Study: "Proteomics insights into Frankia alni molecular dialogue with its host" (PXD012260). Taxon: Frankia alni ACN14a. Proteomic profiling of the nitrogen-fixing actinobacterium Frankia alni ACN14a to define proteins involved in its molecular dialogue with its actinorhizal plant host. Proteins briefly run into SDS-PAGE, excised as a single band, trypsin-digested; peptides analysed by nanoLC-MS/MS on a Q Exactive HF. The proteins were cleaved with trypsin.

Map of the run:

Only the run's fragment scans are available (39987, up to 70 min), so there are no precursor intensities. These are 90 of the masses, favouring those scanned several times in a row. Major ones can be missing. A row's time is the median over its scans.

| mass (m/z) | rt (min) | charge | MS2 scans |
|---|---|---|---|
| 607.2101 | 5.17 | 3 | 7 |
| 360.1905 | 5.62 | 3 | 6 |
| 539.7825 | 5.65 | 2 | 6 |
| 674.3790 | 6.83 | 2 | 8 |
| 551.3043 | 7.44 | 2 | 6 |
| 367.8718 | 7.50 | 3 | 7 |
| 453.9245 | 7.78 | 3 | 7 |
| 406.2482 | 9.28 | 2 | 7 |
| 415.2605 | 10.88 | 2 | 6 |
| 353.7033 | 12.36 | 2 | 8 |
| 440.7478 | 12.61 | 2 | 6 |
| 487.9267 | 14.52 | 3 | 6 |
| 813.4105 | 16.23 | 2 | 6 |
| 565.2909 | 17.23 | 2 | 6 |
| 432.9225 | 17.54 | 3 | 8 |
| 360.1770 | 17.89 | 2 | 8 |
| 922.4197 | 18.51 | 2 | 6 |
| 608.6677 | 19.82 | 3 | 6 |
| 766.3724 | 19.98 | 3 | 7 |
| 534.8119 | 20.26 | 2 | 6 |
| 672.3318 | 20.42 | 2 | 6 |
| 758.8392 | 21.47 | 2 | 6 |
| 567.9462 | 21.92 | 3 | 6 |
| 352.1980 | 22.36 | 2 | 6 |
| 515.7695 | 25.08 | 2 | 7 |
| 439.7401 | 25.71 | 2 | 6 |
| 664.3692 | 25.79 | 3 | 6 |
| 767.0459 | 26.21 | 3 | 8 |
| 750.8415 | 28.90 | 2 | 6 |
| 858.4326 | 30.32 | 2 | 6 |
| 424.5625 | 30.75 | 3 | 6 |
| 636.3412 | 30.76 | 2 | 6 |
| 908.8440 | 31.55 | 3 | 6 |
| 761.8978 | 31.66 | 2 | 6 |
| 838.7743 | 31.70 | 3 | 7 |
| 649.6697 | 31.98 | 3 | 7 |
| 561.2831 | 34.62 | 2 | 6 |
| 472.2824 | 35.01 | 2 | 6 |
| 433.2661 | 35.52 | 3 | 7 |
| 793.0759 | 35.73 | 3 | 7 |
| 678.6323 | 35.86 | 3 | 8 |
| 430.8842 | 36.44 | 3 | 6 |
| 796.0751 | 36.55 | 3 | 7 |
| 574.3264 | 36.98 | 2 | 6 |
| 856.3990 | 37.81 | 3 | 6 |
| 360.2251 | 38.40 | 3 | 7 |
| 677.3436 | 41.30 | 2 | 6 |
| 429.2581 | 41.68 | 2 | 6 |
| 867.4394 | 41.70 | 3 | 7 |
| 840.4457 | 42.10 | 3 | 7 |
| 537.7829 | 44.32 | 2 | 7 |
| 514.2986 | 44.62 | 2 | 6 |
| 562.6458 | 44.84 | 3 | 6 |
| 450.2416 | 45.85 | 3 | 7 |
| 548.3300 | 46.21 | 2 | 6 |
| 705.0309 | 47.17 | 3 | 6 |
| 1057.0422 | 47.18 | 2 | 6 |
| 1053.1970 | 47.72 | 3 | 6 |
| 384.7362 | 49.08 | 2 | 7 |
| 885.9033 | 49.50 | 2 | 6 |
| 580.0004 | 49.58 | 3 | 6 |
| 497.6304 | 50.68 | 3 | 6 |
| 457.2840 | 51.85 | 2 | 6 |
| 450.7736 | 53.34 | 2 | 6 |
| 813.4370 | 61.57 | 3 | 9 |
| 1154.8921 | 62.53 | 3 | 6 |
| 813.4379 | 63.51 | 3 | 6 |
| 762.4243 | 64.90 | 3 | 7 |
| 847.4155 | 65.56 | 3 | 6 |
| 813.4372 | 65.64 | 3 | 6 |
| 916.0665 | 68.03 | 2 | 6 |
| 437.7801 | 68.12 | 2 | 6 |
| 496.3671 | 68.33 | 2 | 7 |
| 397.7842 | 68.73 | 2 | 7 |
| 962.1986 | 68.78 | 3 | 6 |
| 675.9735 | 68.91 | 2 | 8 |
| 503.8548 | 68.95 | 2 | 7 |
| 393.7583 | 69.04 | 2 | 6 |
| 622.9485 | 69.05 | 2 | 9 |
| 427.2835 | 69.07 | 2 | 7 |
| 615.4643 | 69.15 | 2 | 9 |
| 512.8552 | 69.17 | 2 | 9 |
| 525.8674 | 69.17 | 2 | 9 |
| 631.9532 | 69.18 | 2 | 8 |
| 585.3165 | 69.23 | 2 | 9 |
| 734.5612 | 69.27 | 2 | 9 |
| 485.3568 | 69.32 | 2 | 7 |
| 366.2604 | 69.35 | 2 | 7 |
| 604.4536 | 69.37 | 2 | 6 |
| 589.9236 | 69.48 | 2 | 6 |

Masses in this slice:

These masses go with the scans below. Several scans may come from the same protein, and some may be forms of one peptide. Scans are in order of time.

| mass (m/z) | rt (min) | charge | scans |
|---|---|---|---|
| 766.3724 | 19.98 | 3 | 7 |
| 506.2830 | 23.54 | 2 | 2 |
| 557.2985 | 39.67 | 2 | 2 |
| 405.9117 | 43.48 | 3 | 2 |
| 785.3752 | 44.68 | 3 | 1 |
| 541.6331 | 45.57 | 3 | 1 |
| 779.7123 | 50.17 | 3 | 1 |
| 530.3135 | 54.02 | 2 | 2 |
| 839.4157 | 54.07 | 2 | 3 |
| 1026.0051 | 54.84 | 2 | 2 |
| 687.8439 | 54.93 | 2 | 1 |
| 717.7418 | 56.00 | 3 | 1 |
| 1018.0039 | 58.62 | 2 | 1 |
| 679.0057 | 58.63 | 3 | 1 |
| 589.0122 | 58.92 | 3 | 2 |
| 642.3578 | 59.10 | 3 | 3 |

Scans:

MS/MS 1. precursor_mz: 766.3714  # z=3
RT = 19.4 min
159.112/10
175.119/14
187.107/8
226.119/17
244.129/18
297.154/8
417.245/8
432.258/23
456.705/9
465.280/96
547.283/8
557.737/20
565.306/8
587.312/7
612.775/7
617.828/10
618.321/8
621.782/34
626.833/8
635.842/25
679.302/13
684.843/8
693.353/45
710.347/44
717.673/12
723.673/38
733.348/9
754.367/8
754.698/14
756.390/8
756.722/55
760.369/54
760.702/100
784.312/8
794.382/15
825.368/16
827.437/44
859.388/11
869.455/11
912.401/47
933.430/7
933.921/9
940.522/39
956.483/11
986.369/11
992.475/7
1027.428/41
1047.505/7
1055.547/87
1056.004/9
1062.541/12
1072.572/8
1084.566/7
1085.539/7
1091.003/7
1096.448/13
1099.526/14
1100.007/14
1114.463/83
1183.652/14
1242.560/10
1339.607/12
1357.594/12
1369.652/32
Proposed peptide: unassigned

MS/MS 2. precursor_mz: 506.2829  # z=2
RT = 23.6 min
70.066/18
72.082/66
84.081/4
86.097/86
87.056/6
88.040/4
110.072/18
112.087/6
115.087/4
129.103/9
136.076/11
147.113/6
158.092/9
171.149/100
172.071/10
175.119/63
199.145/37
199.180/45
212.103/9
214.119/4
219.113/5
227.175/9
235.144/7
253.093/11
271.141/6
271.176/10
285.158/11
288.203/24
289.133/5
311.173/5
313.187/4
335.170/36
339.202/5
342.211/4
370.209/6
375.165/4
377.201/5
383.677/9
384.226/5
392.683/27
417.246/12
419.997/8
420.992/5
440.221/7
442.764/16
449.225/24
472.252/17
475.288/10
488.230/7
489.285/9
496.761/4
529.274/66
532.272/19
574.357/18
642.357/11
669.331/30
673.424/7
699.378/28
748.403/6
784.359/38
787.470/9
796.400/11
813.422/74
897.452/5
Proposed peptide: VVNGLGPAER
Match probability: 99%
From: Sugar transport protein (ABC superfamily, atp_bind) (N-terminal) putative phenotypic repressor of mal operon (C-terminal) (FRAAL3762, Q0RJA7)
Assigned peaks: {"70.066": "immonium P", "72.082": "immonium V", "86.097": "immonium L/I", "87.056": "immonium N", "112.087": "immonium R-NH3", "158.092": "y1-NH3", "171.149": "a2", "172.071": "int NG", "175.119": "y1", "199.145": "b2", "214.119": "int VN", "271.141": "int VNG", "285.158": "int NGL", "313.187": "b3", "339.202": "int LGPA", "342.211": "a4", "370.209": "b4", "384.226": "int VNGL", "472.252": "y4", "529.274": "y5", "642.357": "y6", "699.378": "y7", "796.400": "y8-NH3", "813.422": "y8"}
Likely interfering peptide: LLDHDELR, 2+, precursor 505.77. Ions: b2 227.175, y2 288.203, y3 417.246, y4 532.272, y5 669.331, y6 784.359

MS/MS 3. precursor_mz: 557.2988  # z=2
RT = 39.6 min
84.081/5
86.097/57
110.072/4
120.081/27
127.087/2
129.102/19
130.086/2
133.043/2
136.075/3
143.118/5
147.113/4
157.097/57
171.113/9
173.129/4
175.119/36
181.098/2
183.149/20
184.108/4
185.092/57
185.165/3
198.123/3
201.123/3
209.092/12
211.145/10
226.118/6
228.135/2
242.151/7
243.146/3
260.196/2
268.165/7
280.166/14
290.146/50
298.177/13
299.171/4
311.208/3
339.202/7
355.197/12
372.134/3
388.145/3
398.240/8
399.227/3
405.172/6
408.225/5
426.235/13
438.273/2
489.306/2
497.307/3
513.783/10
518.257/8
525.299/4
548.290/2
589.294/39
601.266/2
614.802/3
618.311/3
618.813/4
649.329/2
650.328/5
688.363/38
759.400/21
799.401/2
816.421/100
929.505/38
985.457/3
Proposed peptide: SPLGAVALDDR
Match probability: 99%
From: Sugar transport protein (ABC superfamily, atp_bind) (N-terminal) putative phenotypic repressor of mal operon (C-terminal) (FRAAL3762, Q0RJA7)
Assigned peaks: {"86.097": "immonium L/I", "143.118": "int LG-CO", "157.097": "a2", "171.113": "int LG", "175.119": "y1", "183.149": "int PL-CO", "185.092": "b2", "211.145": "int PL", "228.135": "int GAV", "242.151": "int LGA", "268.165": "int PLG", "280.166": "b3-H2O", "290.146": "y2", "298.177": "b3", "299.171": "int GAVA", "339.202": "int PLGA", "355.197": "b4", "388.145": "y3-NH3", "398.240": "a5", "399.227": "int VALD", "405.172": "y3", "408.225": "b5-H2O", "426.235": "b5", "438.273": "int PLGAV", "497.307": "a6", "513.783": "y10^2+", "518.257": "y4", "525.299": "b6", "548.290": "prec-H2O^2+", "589.294": "y5", "688.363": "y6", "759.400": "y7", "799.401": "y8-NH3", "816.421": "y8", "929.505": "y9"}

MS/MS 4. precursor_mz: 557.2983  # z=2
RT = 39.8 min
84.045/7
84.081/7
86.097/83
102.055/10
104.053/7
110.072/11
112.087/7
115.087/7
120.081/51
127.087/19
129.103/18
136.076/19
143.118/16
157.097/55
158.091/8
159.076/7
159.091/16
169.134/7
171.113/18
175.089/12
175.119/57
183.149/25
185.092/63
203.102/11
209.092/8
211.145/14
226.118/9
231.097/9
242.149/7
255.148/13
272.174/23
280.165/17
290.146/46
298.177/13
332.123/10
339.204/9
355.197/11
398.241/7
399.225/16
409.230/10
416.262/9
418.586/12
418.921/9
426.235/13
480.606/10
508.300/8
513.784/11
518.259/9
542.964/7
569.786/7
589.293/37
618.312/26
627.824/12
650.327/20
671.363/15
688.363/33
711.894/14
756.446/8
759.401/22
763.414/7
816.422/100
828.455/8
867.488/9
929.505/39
Same precursor as scan 3 and at about the same time. Recurring here: scan 3's y2, y4, y5, y6, y7, y8, y9 and y10^2+.
Proposed peptide: SPLGAVALDDR
Match probability: 99%
From: Sugar transport protein (ABC superfamily, atp_bind) (N-terminal) putative phenotypic repressor of mal operon (C-terminal) (FRAAL3762, Q0RJA7)
Assigned peaks: {"86.097": "immonium L/I", "112.087": "immonium R-NH3", "143.118": "int LG-CO", "157.097": "a2", "158.091": "y1-NH3", "171.113": "int LG", "175.119": "y1", "183.149": "int PL-CO", "185.092": "b2", "211.145": "int PL", "242.149": "int LGA", "280.165": "b3-H2O", "290.146": "y2", "298.177": "b3", "339.204": "int PLGA", "355.197": "b4", "398.241": "a5", "399.225": "int VALD", "426.235": "b5", "513.784": "y10^2+", "518.259": "y4", "589.293": "y5", "688.363": "y6", "759.401": "y7", "816.422": "y8", "929.505": "y9"}

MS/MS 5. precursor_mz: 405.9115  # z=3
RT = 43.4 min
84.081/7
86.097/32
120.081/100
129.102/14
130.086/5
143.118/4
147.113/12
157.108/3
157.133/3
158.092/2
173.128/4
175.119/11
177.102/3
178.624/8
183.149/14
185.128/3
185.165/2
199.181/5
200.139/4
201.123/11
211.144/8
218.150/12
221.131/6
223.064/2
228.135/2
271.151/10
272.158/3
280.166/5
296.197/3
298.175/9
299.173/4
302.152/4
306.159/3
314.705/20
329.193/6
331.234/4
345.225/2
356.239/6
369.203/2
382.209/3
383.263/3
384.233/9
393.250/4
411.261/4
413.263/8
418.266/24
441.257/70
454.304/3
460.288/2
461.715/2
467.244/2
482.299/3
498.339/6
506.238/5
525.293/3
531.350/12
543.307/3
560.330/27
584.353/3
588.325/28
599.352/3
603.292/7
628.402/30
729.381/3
Proposed peptide: RNIGFPLSLAK
Match probability: 99%
From: Sugar transport protein (ABC superfamily, atp_bind) (N-terminal) putative phenotypic repressor of mal operon (C-terminal) (FRAAL3762, Q0RJA7)
Assigned peaks: {"84.081": "immonium K-NH3", "86.097": "immonium L/I", "120.081": "immonium F", "129.102": "y1-H2O", "130.086": "y1-NH3", "147.113": "y1", "157.133": "int LA-CO", "183.149": "int PL-CO", "185.128": "int LA", "200.139": "y2-H2O", "201.123": "y2-NH3", "211.144": "int PL", "218.150": "y2", "221.131": "b4^2+", "228.135": "int NI", "271.151": "b2", "272.158": "int SLA", "280.166": "int PLS-H2O", "298.175": "int PLS", "302.152": "int GFP", "314.705": "y6^2+", "331.234": "y3", "356.239": "a3", "384.233": "b3", "411.261": "int PLSL", "413.263": "a4", "418.266": "y4", "441.257": "b4", "482.299": "int PLSLA", "531.350": "y5", "560.330": "a5", "588.325": "b5", "628.402": "y6"}

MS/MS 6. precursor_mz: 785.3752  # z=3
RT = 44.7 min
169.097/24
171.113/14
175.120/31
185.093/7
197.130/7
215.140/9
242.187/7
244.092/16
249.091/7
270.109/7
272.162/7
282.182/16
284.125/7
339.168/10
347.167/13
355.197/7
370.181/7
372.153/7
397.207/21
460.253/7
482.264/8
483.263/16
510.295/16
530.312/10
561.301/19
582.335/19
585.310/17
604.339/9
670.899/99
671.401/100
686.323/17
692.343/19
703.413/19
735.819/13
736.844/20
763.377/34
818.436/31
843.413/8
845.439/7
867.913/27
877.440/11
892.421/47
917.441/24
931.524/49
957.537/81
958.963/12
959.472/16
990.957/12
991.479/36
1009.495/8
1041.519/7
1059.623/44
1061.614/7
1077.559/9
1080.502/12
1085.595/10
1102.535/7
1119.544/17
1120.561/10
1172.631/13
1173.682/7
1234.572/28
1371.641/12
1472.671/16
Proposed peptide: LGTTM[Oxidation]VYVTHDQVEAMTLGDR at M+1
Match probability: 99%
From: Sugar transport protein (ABC superfamily, atp_bind) (N-terminal) putative phenotypic repressor of mal operon (C-terminal) (FRAAL3762, Q0RJA7)
Assigned peaks: {"171.113": "b2", "175.120": "y1", "272.162": "b3", "347.167": "y3", "355.197": "b4-H2O", "460.253": "y4", "561.301": "y5", "686.323": "y12^2+", "692.343": "y6", "736.844": "y13^2+", "763.377": "y7", "867.913": "y15^2+", "892.421": "y8", "917.441": "y16^2+", "958.963": "y17-CH4SO^2+", "959.472": "y17-CH4SO^2+ isotope", "990.957": "y17^2+", "991.479": "y9", "1102.535": "y10-NH3", "1119.544": "b10", "1234.572": "b11", "1371.641": "y12", "1472.671": "y13"}

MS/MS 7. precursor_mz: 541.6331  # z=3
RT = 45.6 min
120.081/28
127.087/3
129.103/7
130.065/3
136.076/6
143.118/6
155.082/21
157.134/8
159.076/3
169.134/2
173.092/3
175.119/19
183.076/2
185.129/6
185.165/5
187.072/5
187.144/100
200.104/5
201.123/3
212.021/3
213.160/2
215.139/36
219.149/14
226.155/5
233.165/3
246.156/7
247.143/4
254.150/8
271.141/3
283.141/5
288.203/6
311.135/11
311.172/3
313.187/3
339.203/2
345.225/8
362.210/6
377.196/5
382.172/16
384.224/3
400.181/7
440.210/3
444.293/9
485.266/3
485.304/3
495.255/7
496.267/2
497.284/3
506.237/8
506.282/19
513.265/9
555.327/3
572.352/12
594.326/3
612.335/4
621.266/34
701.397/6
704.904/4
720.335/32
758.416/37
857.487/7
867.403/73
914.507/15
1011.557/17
Proposed peptide: EAGAALVPGVGEQVVAR
Match probability: 99%
From: Sugar transport protein (ABC superfamily, atp_bind) (N-terminal) putative phenotypic repressor of mal operon (C-terminal) (FRAAL3762, Q0RJA7)
Assigned peaks: {"173.092": "a2", "175.119": "y1", "183.076": "b2-H2O", "200.104": "int AGA", "246.156": "y2", "254.150": "int VPG", "271.141": "int AGAA", "311.135": "b4-H2O", "311.172": "int PGVG", "313.187": "int GAAL", "345.225": "y3", "382.172": "b5-H2O", "400.181": "b5", "444.293": "y4", "495.255": "b6-H2O", "506.282": "y10^2+", "513.265": "b6", "555.327": "y5-NH3", "572.352": "y5", "594.326": "b7-H2O", "612.335": "b7", "701.397": "y6", "758.416": "y7", "857.487": "y8", "914.507": "y9", "1011.557": "y10"}

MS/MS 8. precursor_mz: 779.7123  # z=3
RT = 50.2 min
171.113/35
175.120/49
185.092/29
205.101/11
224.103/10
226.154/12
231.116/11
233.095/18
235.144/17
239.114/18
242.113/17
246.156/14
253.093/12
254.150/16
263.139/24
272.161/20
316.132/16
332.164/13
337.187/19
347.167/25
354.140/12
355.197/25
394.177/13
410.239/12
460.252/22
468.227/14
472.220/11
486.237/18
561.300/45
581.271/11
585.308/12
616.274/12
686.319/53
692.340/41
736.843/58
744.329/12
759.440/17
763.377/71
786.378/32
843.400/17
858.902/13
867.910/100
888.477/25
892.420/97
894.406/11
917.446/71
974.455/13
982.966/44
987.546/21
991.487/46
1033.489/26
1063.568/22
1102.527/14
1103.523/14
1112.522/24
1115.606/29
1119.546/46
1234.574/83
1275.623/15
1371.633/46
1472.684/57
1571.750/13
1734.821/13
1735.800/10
Proposed peptide: LGTTMVYVTHDQVEAMTLGDR
Match probability: 99%
From: Sugar transport protein (ABC superfamily, atp_bind) (N-terminal) putative phenotypic repressor of mal operon (C-terminal) (FRAAL3762, Q0RJA7)
Assigned peaks: {"171.113": "b2", "175.120": "y1", "205.101": "int TM-CO", "231.116": "int MV", "233.095": "int TM", "235.144": "int VY-CO", "239.114": "int TH", "253.093": "int HD", "254.150": "b3-H2O", "263.139": "int VY", "272.161": "b3", "332.164": "int TMV", "347.167": "y3", "354.140": "int THD", "355.197": "b4-H2O", "394.177": "int MVY", "460.252": "y4", "486.237": "b5-H2O", "561.300": "y5", "585.308": "b6-H2O", "686.319": "y12^2+", "692.340": "y6", "736.843": "y13^2+", "763.377": "y7", "786.378": "y14^2+", "858.902": "y15-H2O^2+", "867.910": "y15^2+", "892.420": "y8", "917.446": "y16^2+", "974.455": "y9-NH3", "982.966": "y17^2+", "991.487": "y9", "1033.489": "y18^2+", "1102.527": "y10-NH3", "1103.523": "y20-H2O^2+", "1112.522": "y20^2+", "1119.546": "y10", "1234.574": "y11", "1371.633": "y12", "1472.684": "y13", "1571.750": "y14", "1734.821": "y15"}

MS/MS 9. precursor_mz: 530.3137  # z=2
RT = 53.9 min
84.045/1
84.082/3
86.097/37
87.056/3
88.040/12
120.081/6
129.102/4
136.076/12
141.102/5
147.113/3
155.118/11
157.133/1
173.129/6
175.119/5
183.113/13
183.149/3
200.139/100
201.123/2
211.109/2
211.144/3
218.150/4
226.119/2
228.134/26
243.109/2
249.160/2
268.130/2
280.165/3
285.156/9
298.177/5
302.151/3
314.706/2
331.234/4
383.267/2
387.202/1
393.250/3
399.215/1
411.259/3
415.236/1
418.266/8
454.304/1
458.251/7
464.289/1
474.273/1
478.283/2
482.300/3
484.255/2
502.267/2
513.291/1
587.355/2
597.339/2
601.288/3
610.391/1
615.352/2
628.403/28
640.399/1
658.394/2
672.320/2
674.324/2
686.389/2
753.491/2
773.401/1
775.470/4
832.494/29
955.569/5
Relative to scan 5, the neutral mass is about 156.10 Da lighter. Recurring here: scan 5's y1, y2, y3, y4, y6 and y6^2+. Shifted by that mass: scan 5's b3 to 228.134 (b2 here), b4 to 285.156 (b3 here).
Proposed peptide: NIGFPLSLAK
Match probability: 99%
From: Sugar transport protein (ABC superfamily, atp_bind) (N-terminal) putative phenotypic repressor of mal operon (C-terminal) (FRAAL3762, Q0RJA7)
Assigned peaks: {"84.082": "immonium K-NH3", "86.097": "immonium L/I", "87.056": "a1", "120.081": "immonium F", "129.102": "y1-H2O", "147.113": "y1", "183.149": "int PL-CO", "200.139": "a2", "201.123": "y2-NH3", "211.109": "b2-NH3", "211.144": "int PL", "218.150": "y2", "228.134": "b2", "268.130": "b3-NH3", "280.165": "int PLS-H2O", "285.156": "b3", "298.177": "int PLS", "302.151": "int GFP", "314.706": "y6^2+", "331.234": "y3", "411.259": "int PLSL", "415.236": "int IGFP", "418.266": "y4", "464.289": "y9-H2O^2+", "482.300": "int PLSLA", "610.391": "y6-H2O", "628.403": "y6", "775.470": "y7", "832.494": "y8"}

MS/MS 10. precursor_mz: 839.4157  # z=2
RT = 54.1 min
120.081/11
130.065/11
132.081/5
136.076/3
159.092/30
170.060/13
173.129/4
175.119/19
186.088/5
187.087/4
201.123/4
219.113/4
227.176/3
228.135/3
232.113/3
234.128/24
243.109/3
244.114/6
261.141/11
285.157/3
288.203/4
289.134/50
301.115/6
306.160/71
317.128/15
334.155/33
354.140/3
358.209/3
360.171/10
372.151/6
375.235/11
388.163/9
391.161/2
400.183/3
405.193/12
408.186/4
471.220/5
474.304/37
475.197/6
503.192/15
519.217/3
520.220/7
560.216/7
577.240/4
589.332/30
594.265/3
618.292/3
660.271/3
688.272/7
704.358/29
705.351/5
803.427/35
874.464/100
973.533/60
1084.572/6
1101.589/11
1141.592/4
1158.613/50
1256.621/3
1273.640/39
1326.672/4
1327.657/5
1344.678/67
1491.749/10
Proposed peptide: WFADGQVAVDDVSLR
Match probability: 99%
From: Sugar transport protein (ABC superfamily, atp_bind) (N-terminal) putative phenotypic repressor of mal operon (C-terminal) (FRAAL3762, Q0RJA7)
Assigned peaks: {"120.081": "immonium F", "159.092": "immonium W", "173.129": "int SL-CO", "175.119": "y1", "186.088": "int GQ", "201.123": "int SL", "219.113": "int FA", "228.135": "int QV", "285.157": "int GQV", "288.203": "y2", "301.115": "int DGQ", "306.160": "a2", "334.155": "b2", "358.209": "y3-NH3", "372.151": "int ADGQ", "375.235": "y3", "391.161": "int FADG", "400.183": "int DGQV", "405.193": "b3", "474.304": "y4", "520.220": "b4", "577.240": "b5", "589.332": "y5", "688.272": "b6-NH3", "704.358": "y6", "803.427": "y7", "874.464": "y8", "973.533": "y9", "1084.572": "y10-NH3", "1101.589": "y10", "1141.592": "y11-NH3", "1158.613": "y11", "1256.621": "y12-NH3", "1273.640": "y12", "1326.672": "y13-H2O", "1327.657": "y13-NH3", "1344.678": "y13", "1491.749": "y14"}

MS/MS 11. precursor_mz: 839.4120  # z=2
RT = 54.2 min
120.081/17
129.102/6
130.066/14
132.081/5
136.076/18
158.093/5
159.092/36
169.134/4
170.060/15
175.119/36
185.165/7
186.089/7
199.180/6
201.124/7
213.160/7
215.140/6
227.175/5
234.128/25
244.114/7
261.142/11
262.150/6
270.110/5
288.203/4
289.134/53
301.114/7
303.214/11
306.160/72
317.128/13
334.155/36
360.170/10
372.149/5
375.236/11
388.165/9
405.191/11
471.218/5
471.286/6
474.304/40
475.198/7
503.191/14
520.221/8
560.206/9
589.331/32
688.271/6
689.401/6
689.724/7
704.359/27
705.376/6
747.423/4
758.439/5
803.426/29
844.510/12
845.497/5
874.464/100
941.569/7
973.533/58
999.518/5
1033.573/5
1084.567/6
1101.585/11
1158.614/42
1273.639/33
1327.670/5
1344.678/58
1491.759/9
Same precursor as scan 10 and at about the same time. Recurring here: scan 10's y7, y8, y9, y10, y11, y12, y13 and y14.
Proposed peptide: WFADGQVAVDDVSLR
Match probability: 99%
From: Sugar transport protein (ABC superfamily, atp_bind) (N-terminal) putative phenotypic repressor of mal operon (C-terminal) (FRAAL3762, Q0RJA7)
Assigned peaks: {"120.081": "immonium F", "158.093": "y1-NH3", "159.092": "immonium W", "175.119": "y1", "186.089": "int GQ", "201.124": "int SL", "288.203": "y2", "301.114": "int DGQ", "306.160": "a2", "334.155": "b2", "372.149": "int ADGQ", "375.236": "y3", "405.191": "b3", "474.304": "y4", "520.221": "b4", "589.331": "y5", "688.271": "b6-NH3", "704.359": "y6", "803.426": "y7", "874.464": "y8", "973.533": "y9", "1084.567": "y10-NH3", "1101.585": "y10", "1158.614": "y11", "1273.639": "y12", "1344.678": "y13", "1491.759": "y14"}

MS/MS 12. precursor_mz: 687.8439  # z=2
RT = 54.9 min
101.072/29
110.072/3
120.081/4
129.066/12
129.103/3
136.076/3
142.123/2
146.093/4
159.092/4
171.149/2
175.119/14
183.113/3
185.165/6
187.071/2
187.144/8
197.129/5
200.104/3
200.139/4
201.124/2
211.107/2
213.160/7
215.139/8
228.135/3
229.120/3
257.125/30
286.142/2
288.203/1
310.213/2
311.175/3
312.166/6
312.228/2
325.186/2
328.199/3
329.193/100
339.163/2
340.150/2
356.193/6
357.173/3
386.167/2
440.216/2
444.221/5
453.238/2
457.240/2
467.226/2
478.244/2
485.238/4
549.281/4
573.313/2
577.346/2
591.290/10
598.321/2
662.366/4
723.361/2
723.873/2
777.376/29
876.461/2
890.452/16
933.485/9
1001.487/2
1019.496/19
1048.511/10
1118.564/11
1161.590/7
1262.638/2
Proposed peptide: GAQVELWFDPGR
Match probability: 99%
From: Sugar transport protein (ABC superfamily, atp_bind) (N-terminal) putative phenotypic repressor of mal operon (C-terminal) (FRAAL3762, Q0RJA7)
Assigned peaks: {"101.072": "a2", "120.081": "immonium F", "129.066": "b2", "159.092": "immonium W", "175.119": "y1", "200.104": "int AQ", "200.139": "int QV-CO", "201.124": "int VE-CO", "211.107": "int VE-H2O", "228.135": "int QV", "229.120": "int VE", "257.125": "b3", "312.166": "y3-NH3", "328.199": "a4", "329.193": "y3", "339.163": "b4-NH3", "356.193": "b4", "444.221": "y4", "457.240": "a5", "467.226": "b5-H2O", "485.238": "b5", "591.290": "y5", "598.321": "b6", "777.376": "y6", "890.452": "y7", "1001.487": "y8-H2O", "1019.496": "y8", "1118.564": "y9"}

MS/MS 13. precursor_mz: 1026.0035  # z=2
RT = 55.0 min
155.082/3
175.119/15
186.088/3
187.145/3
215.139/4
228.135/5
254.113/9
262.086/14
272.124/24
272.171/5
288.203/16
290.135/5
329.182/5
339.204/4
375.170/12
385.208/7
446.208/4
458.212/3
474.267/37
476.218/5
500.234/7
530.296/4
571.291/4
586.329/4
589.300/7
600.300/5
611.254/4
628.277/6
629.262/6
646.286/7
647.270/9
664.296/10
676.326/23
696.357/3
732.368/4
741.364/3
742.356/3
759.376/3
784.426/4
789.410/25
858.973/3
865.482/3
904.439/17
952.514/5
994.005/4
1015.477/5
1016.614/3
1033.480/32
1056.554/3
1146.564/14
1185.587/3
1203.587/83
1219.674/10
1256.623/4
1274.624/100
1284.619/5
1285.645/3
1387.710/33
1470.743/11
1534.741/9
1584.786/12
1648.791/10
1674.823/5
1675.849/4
Proposed peptide: STTLNM[Oxidation]IAGLEDISDGELR
Match probability: 99%
From: Sugar transport protein (ABC superfamily, atp_bind) (N-terminal) putative phenotypic repressor of mal operon (C-terminal) (FRAAL3762, Q0RJA7)
Assigned peaks: {"175.119": "y1", "187.145": "int TL-CO", "215.139": "int TL", "228.135": "int LN", "262.086": "int NM[Oxidation]", "272.124": "b3-H2O", "288.203": "y2", "290.135": "b3", "329.182": "int TLN", "375.170": "int LNM[Oxidation]", "385.208": "b4-H2O", "446.208": "int NM[Oxidation]IA", "474.267": "y4", "476.218": "int TLNM[Oxidation]", "500.234": "b5-NH3", "589.300": "y5", "600.300": "b6-CH4SO", "646.286": "b6-H2O", "647.270": "b6-NH3", "664.296": "b6", "676.326": "y6", "759.376": "b7-H2O", "784.426": "b8-CH4SO", "789.410": "y7", "904.439": "y8", "994.005": "prec-CH4SO^2+", "1015.477": "y9-H2O", "1033.480": "y9", "1146.564": "y10", "1203.587": "y11", "1256.623": "y12-H2O", "1274.624": "y12", "1387.710": "y13", "1470.743": "y14-CH4SO", "1534.741": "y14", "1584.786": "y15-CH4SO", "1648.791": "y15"}

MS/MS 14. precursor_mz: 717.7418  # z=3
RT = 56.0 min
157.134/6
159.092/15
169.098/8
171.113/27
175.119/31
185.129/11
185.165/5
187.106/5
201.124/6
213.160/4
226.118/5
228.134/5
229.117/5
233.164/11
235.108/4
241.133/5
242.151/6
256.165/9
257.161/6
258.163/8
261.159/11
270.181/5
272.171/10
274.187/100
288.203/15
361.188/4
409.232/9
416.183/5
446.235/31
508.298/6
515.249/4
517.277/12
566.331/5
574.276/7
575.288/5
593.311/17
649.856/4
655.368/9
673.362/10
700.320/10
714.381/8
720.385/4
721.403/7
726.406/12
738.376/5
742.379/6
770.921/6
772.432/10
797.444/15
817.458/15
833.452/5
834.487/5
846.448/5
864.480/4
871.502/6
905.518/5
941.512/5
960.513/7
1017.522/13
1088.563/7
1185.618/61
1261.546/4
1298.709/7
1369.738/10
Proposed peptide: AVVGTGLAIALPAGYAAFVHPR
Match probability: 99%
From: Deoxyuridine 5'-triphosphate nucleotidohydrolase (dut, Q0RP06)
Assigned peaks: {"171.113": "b2", "175.119": "y1", "226.118": "int PAG", "242.151": "int GLA", "256.165": "int VVG", "270.181": "b3", "272.171": "y2", "409.232": "y3", "508.298": "y4", "593.311": "y11^2+", "649.856": "y12^2+", "655.368": "y5", "726.406": "y6", "797.444": "y7", "941.512": "y19^2+", "960.513": "y8", "1017.522": "y9", "1088.563": "y10", "1185.618": "y11", "1298.709": "y12", "1369.738": "y13"}

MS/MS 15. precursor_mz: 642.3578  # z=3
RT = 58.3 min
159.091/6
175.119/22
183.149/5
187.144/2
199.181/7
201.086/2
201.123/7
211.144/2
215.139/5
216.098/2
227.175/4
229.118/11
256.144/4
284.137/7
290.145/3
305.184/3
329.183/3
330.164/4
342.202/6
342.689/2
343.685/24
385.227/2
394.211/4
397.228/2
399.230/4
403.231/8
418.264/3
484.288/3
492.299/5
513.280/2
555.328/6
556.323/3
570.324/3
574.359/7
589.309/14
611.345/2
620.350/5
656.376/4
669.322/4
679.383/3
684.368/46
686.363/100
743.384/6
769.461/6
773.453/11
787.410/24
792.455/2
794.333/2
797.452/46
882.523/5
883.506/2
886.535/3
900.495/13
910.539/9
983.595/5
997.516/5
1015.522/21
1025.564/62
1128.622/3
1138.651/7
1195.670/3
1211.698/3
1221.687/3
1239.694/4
Proposed peptide: VREVAELLDLTPWLDR
Match probability: 99%
From: Sugar transport protein (ABC superfamily, atp_bind) (N-terminal) putative phenotypic repressor of mal operon (C-terminal) (FRAAL3762, Q0RJA7)
Assigned peaks: {"159.091": "immonium W", "175.119": "y1", "187.144": "int LT-CO", "199.181": "int LL-CO", "201.086": "int AE", "201.123": "int EV-CO", "215.139": "int LT", "227.175": "int LL", "229.118": "int EV", "256.144": "int PW-CO", "284.137": "int PW", "290.145": "y2", "330.164": "int DLT", "342.202": "int LLD", "342.689": "b6^2+", "343.685": "y5^2+", "394.211": "y6^2+", "399.230": "b7^2+", "403.231": "y3", "484.288": "b4", "513.280": "b9^2+", "555.328": "b5", "589.309": "y4", "611.345": "b11-H2O^2+", "620.350": "b11^2+", "656.376": "a6", "684.368": "b6", "686.363": "y5", "769.461": "a7", "787.410": "y6", "797.452": "b7", "900.495": "y7", "910.539": "b8", "997.516": "y8-H2O", "1015.522": "y8", "1025.564": "b9", "1138.651": "b10", "1211.698": "a11", "1221.687": "b11-H2O", "1239.694": "b11"}
Likely interfering peptide: AGISQIVWSPIAQGVLTGK, 3+, precursor 642.37. Ions: y3 305.184, b4 329.183, y4 418.264, b6 570.324, y6 574.359, y8 773.453, y9 886.535, y10 983.595

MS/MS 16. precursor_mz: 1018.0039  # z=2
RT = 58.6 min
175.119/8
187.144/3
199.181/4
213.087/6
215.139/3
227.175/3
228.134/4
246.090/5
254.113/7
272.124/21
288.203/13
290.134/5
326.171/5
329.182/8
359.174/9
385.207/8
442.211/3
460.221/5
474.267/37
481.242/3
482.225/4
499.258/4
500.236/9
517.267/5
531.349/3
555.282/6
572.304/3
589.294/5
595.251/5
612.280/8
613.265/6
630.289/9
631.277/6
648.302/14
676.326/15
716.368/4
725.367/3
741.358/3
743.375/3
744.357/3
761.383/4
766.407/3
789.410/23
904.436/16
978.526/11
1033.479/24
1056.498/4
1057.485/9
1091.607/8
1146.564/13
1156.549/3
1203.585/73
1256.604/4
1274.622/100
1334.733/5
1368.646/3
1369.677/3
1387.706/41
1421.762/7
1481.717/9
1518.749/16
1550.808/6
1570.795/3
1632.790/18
Against scan 13, the neutral mass is about 16.00 Da lighter. Recurring here: that scan's y6, y7, y8, y9, y10, y11, y12 and y13. Shifted by that mass: scan 13's b6 to 648.302, y14 to 1518.749, y15 to 1632.790.
Proposed peptide: STTLNMIAGLEDISDGELR
Match probability: 99%
From: Sugar transport protein (ABC superfamily, atp_bind) (N-terminal) putative phenotypic repressor of mal operon (C-terminal) (FRAAL3762, Q0RJA7)
Assigned peaks: {"175.119": "y1", "187.144": "int TL-CO", "215.139": "int TL", "228.134": "int LN", "246.090": "int NM", "272.124": "b3-H2O", "288.203": "y2", "290.134": "b3", "329.182": "int TLN", "359.174": "int LNM", "385.207": "b4-H2O", "460.221": "int TLNM", "474.267": "y4", "500.236": "b5-NH3", "517.267": "b5", "589.294": "y5", "630.289": "b6-H2O", "631.277": "b6-NH3", "648.302": "b6", "676.326": "y6", "743.375": "b7-H2O", "744.357": "b7-NH3", "761.383": "b7", "789.410": "y7", "904.436": "y8", "1033.479": "y9", "1146.564": "y10", "1203.585": "y11", "1256.604": "y12-H2O", "1274.622": "y12", "1387.706": "y13", "1518.749": "y14", "1632.790": "y15"}
Likely interfering peptide: LDTGVESGSVIGGAFDSLLAK, 2+, precursor 1018.53. Ions: y5 531.349, y10 978.526, y11 1091.607, y14 1334.733, y15 1421.762, y16 1550.808

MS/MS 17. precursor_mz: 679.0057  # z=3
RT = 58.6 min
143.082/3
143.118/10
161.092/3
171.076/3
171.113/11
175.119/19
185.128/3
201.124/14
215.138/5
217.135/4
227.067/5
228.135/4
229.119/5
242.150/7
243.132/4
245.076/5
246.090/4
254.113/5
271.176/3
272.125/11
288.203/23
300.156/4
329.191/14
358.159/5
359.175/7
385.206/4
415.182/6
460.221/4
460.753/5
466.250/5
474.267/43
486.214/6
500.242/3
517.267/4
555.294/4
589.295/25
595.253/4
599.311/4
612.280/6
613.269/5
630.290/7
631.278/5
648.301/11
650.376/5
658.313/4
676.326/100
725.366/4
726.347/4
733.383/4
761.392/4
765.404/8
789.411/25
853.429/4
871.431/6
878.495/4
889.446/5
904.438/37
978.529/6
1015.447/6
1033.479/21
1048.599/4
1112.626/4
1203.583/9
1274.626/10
The same neutral mass as scan 16, in a different charge state and at about the same time. Recurring here: scan 16's y4, y5, y6, y7, y8, y9, y11 and y12.
Proposed peptide: STTLNMIAGLEDISDGELR
Match probability: 99%
From: Sugar transport protein (ABC superfamily, atp_bind) (N-terminal) putative phenotypic repressor of mal operon (C-terminal) (FRAAL3762, Q0RJA7)
Assigned peaks: {"143.118": "int GL-CO", "161.092": "a2", "171.076": "b2-H2O", "171.113": "int GL", "175.119": "y1", "185.128": "int IA", "201.124": "int IS", "215.138": "int TL", "227.067": "int ED-H2O", "228.135": "int LN", "229.119": "int DI", "242.150": "int IAG", "243.132": "int LE", "245.076": "int ED", "246.090": "int NM", "271.176": "y2-NH3", "272.125": "b3-H2O", "288.203": "y2", "300.156": "int GLE", "358.159": "int LED", "359.175": "int LNM", "385.206": "b4-H2O", "415.182": "int GLED", "460.221": "int TLNM", "474.267": "y4", "517.267": "b5", "589.295": "y5", "630.290": "b6-H2O", "631.278": "b6-NH3", "648.301": "b6", "658.313": "y6-H2O", "676.326": "y6", "761.392": "b7", "789.411": "y7", "871.431": "b9-H2O", "889.446": "b9", "904.438": "y8", "1033.479": "y9", "1203.583": "y11", "1274.626": "y12"}

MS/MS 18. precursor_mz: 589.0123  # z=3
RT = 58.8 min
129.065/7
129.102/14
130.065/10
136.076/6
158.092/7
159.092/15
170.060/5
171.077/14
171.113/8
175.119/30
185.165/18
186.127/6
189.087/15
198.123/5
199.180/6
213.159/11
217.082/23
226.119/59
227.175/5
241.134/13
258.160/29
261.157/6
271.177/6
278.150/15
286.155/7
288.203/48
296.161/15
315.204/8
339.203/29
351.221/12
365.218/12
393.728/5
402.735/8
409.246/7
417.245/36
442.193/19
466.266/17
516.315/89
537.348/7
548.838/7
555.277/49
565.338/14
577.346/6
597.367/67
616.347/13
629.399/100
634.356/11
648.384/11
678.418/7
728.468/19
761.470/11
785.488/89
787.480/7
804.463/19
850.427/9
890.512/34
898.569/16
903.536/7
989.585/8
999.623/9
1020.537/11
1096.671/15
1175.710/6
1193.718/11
Proposed peptide: not identified

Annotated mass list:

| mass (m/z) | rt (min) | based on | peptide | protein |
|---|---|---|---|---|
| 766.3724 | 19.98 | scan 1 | unknown | - |
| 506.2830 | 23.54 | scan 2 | VVNGLGPAER | Sugar transport protein (ABC superfamily, atp_bind) (N-terminal) putative phenotypic repressor of mal operon (C-terminal) (Q0RJA7) |
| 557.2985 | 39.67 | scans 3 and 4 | SPLGAVALDDR | Sugar transport protein (ABC superfamily, atp_bind) (N-terminal) putative phenotypic repressor of mal operon (C-terminal) (Q0RJA7) |
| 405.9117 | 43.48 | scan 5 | RNIGFPLSLAK | Sugar transport protein (ABC superfamily, atp_bind) (N-terminal) putative phenotypic repressor of mal operon (C-terminal) (Q0RJA7) |
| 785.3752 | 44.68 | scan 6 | LGTTM[Oxidation]VYVTHDQVEAMTLGDR at M+1 | Sugar transport protein (ABC superfamily, atp_bind) (N-terminal) putative phenotypic repressor of mal operon (C-terminal) (Q0RJA7) |
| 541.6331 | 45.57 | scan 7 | EAGAALVPGVGEQVVAR | Sugar transport protein (ABC superfamily, atp_bind) (N-terminal) putative phenotypic repressor of mal operon (C-terminal) (Q0RJA7) |
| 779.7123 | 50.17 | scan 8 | LGTTMVYVTHDQVEAMTLGDR | Sugar transport protein (ABC superfamily, atp_bind) (N-terminal) putative phenotypic repressor of mal operon (C-terminal) (Q0RJA7) |
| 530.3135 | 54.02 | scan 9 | NIGFPLSLAK | Sugar transport protein (ABC superfamily, atp_bind) (N-terminal) putative phenotypic repressor of mal operon (C-terminal) (Q0RJA7) |
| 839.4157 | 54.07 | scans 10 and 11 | WFADGQVAVDDVSLR | Sugar transport protein (ABC superfamily, atp_bind) (N-terminal) putative phenotypic repressor of mal operon (C-terminal) (Q0RJA7) |
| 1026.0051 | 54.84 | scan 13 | STTLNM[Oxidation]IAGLEDISDGELR | Sugar transport protein (ABC superfamily, atp_bind) (N-terminal) putative phenotypic repressor of mal operon (C-terminal) (Q0RJA7) |
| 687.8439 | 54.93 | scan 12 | GAQVELWFDPGR | Sugar transport protein (ABC superfamily, atp_bind) (N-terminal) putative phenotypic repressor of mal operon (C-terminal) (Q0RJA7) |
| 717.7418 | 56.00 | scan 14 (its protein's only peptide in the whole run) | AVVGTGLAIALPAGYAAFVHPR | dut (rests on one peptide) |
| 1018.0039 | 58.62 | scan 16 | STTLNMIAGLEDISDGELR | Sugar transport protein (ABC superfamily, atp_bind) (N-terminal) putative phenotypic repressor of mal operon (C-terminal) (Q0RJA7) |
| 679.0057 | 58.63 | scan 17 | STTLNMIAGLEDISDGELR | Sugar transport protein (ABC superfamily, atp_bind) (N-terminal) putative phenotypic repressor of mal operon (C-terminal) (Q0RJA7) |
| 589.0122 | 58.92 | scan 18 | unknown | - |
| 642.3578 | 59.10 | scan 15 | VREVAELLDLTPWLDR | Sugar transport protein (ABC superfamily, atp_bind) (N-terminal) putative phenotypic repressor of mal operon (C-terminal) (Q0RJA7) |

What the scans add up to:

- Scans 2, 3, 4, 5, 6, 7, 8, 9, 10, 11, 12, 13, 15, 16 and 17: 10 peptides of Sugar transport protein (ABC superfamily, atp_bind) (N-terminal) putative phenotypic repressor of mal operon (C-terminal) (FRAAL3762, Q0RJA7). These scans cover residues 12-26, 44-62, 67-76, 95-105, 115-130, 184-204, 254-264, 361-377 and 387-398 of its 415 residues.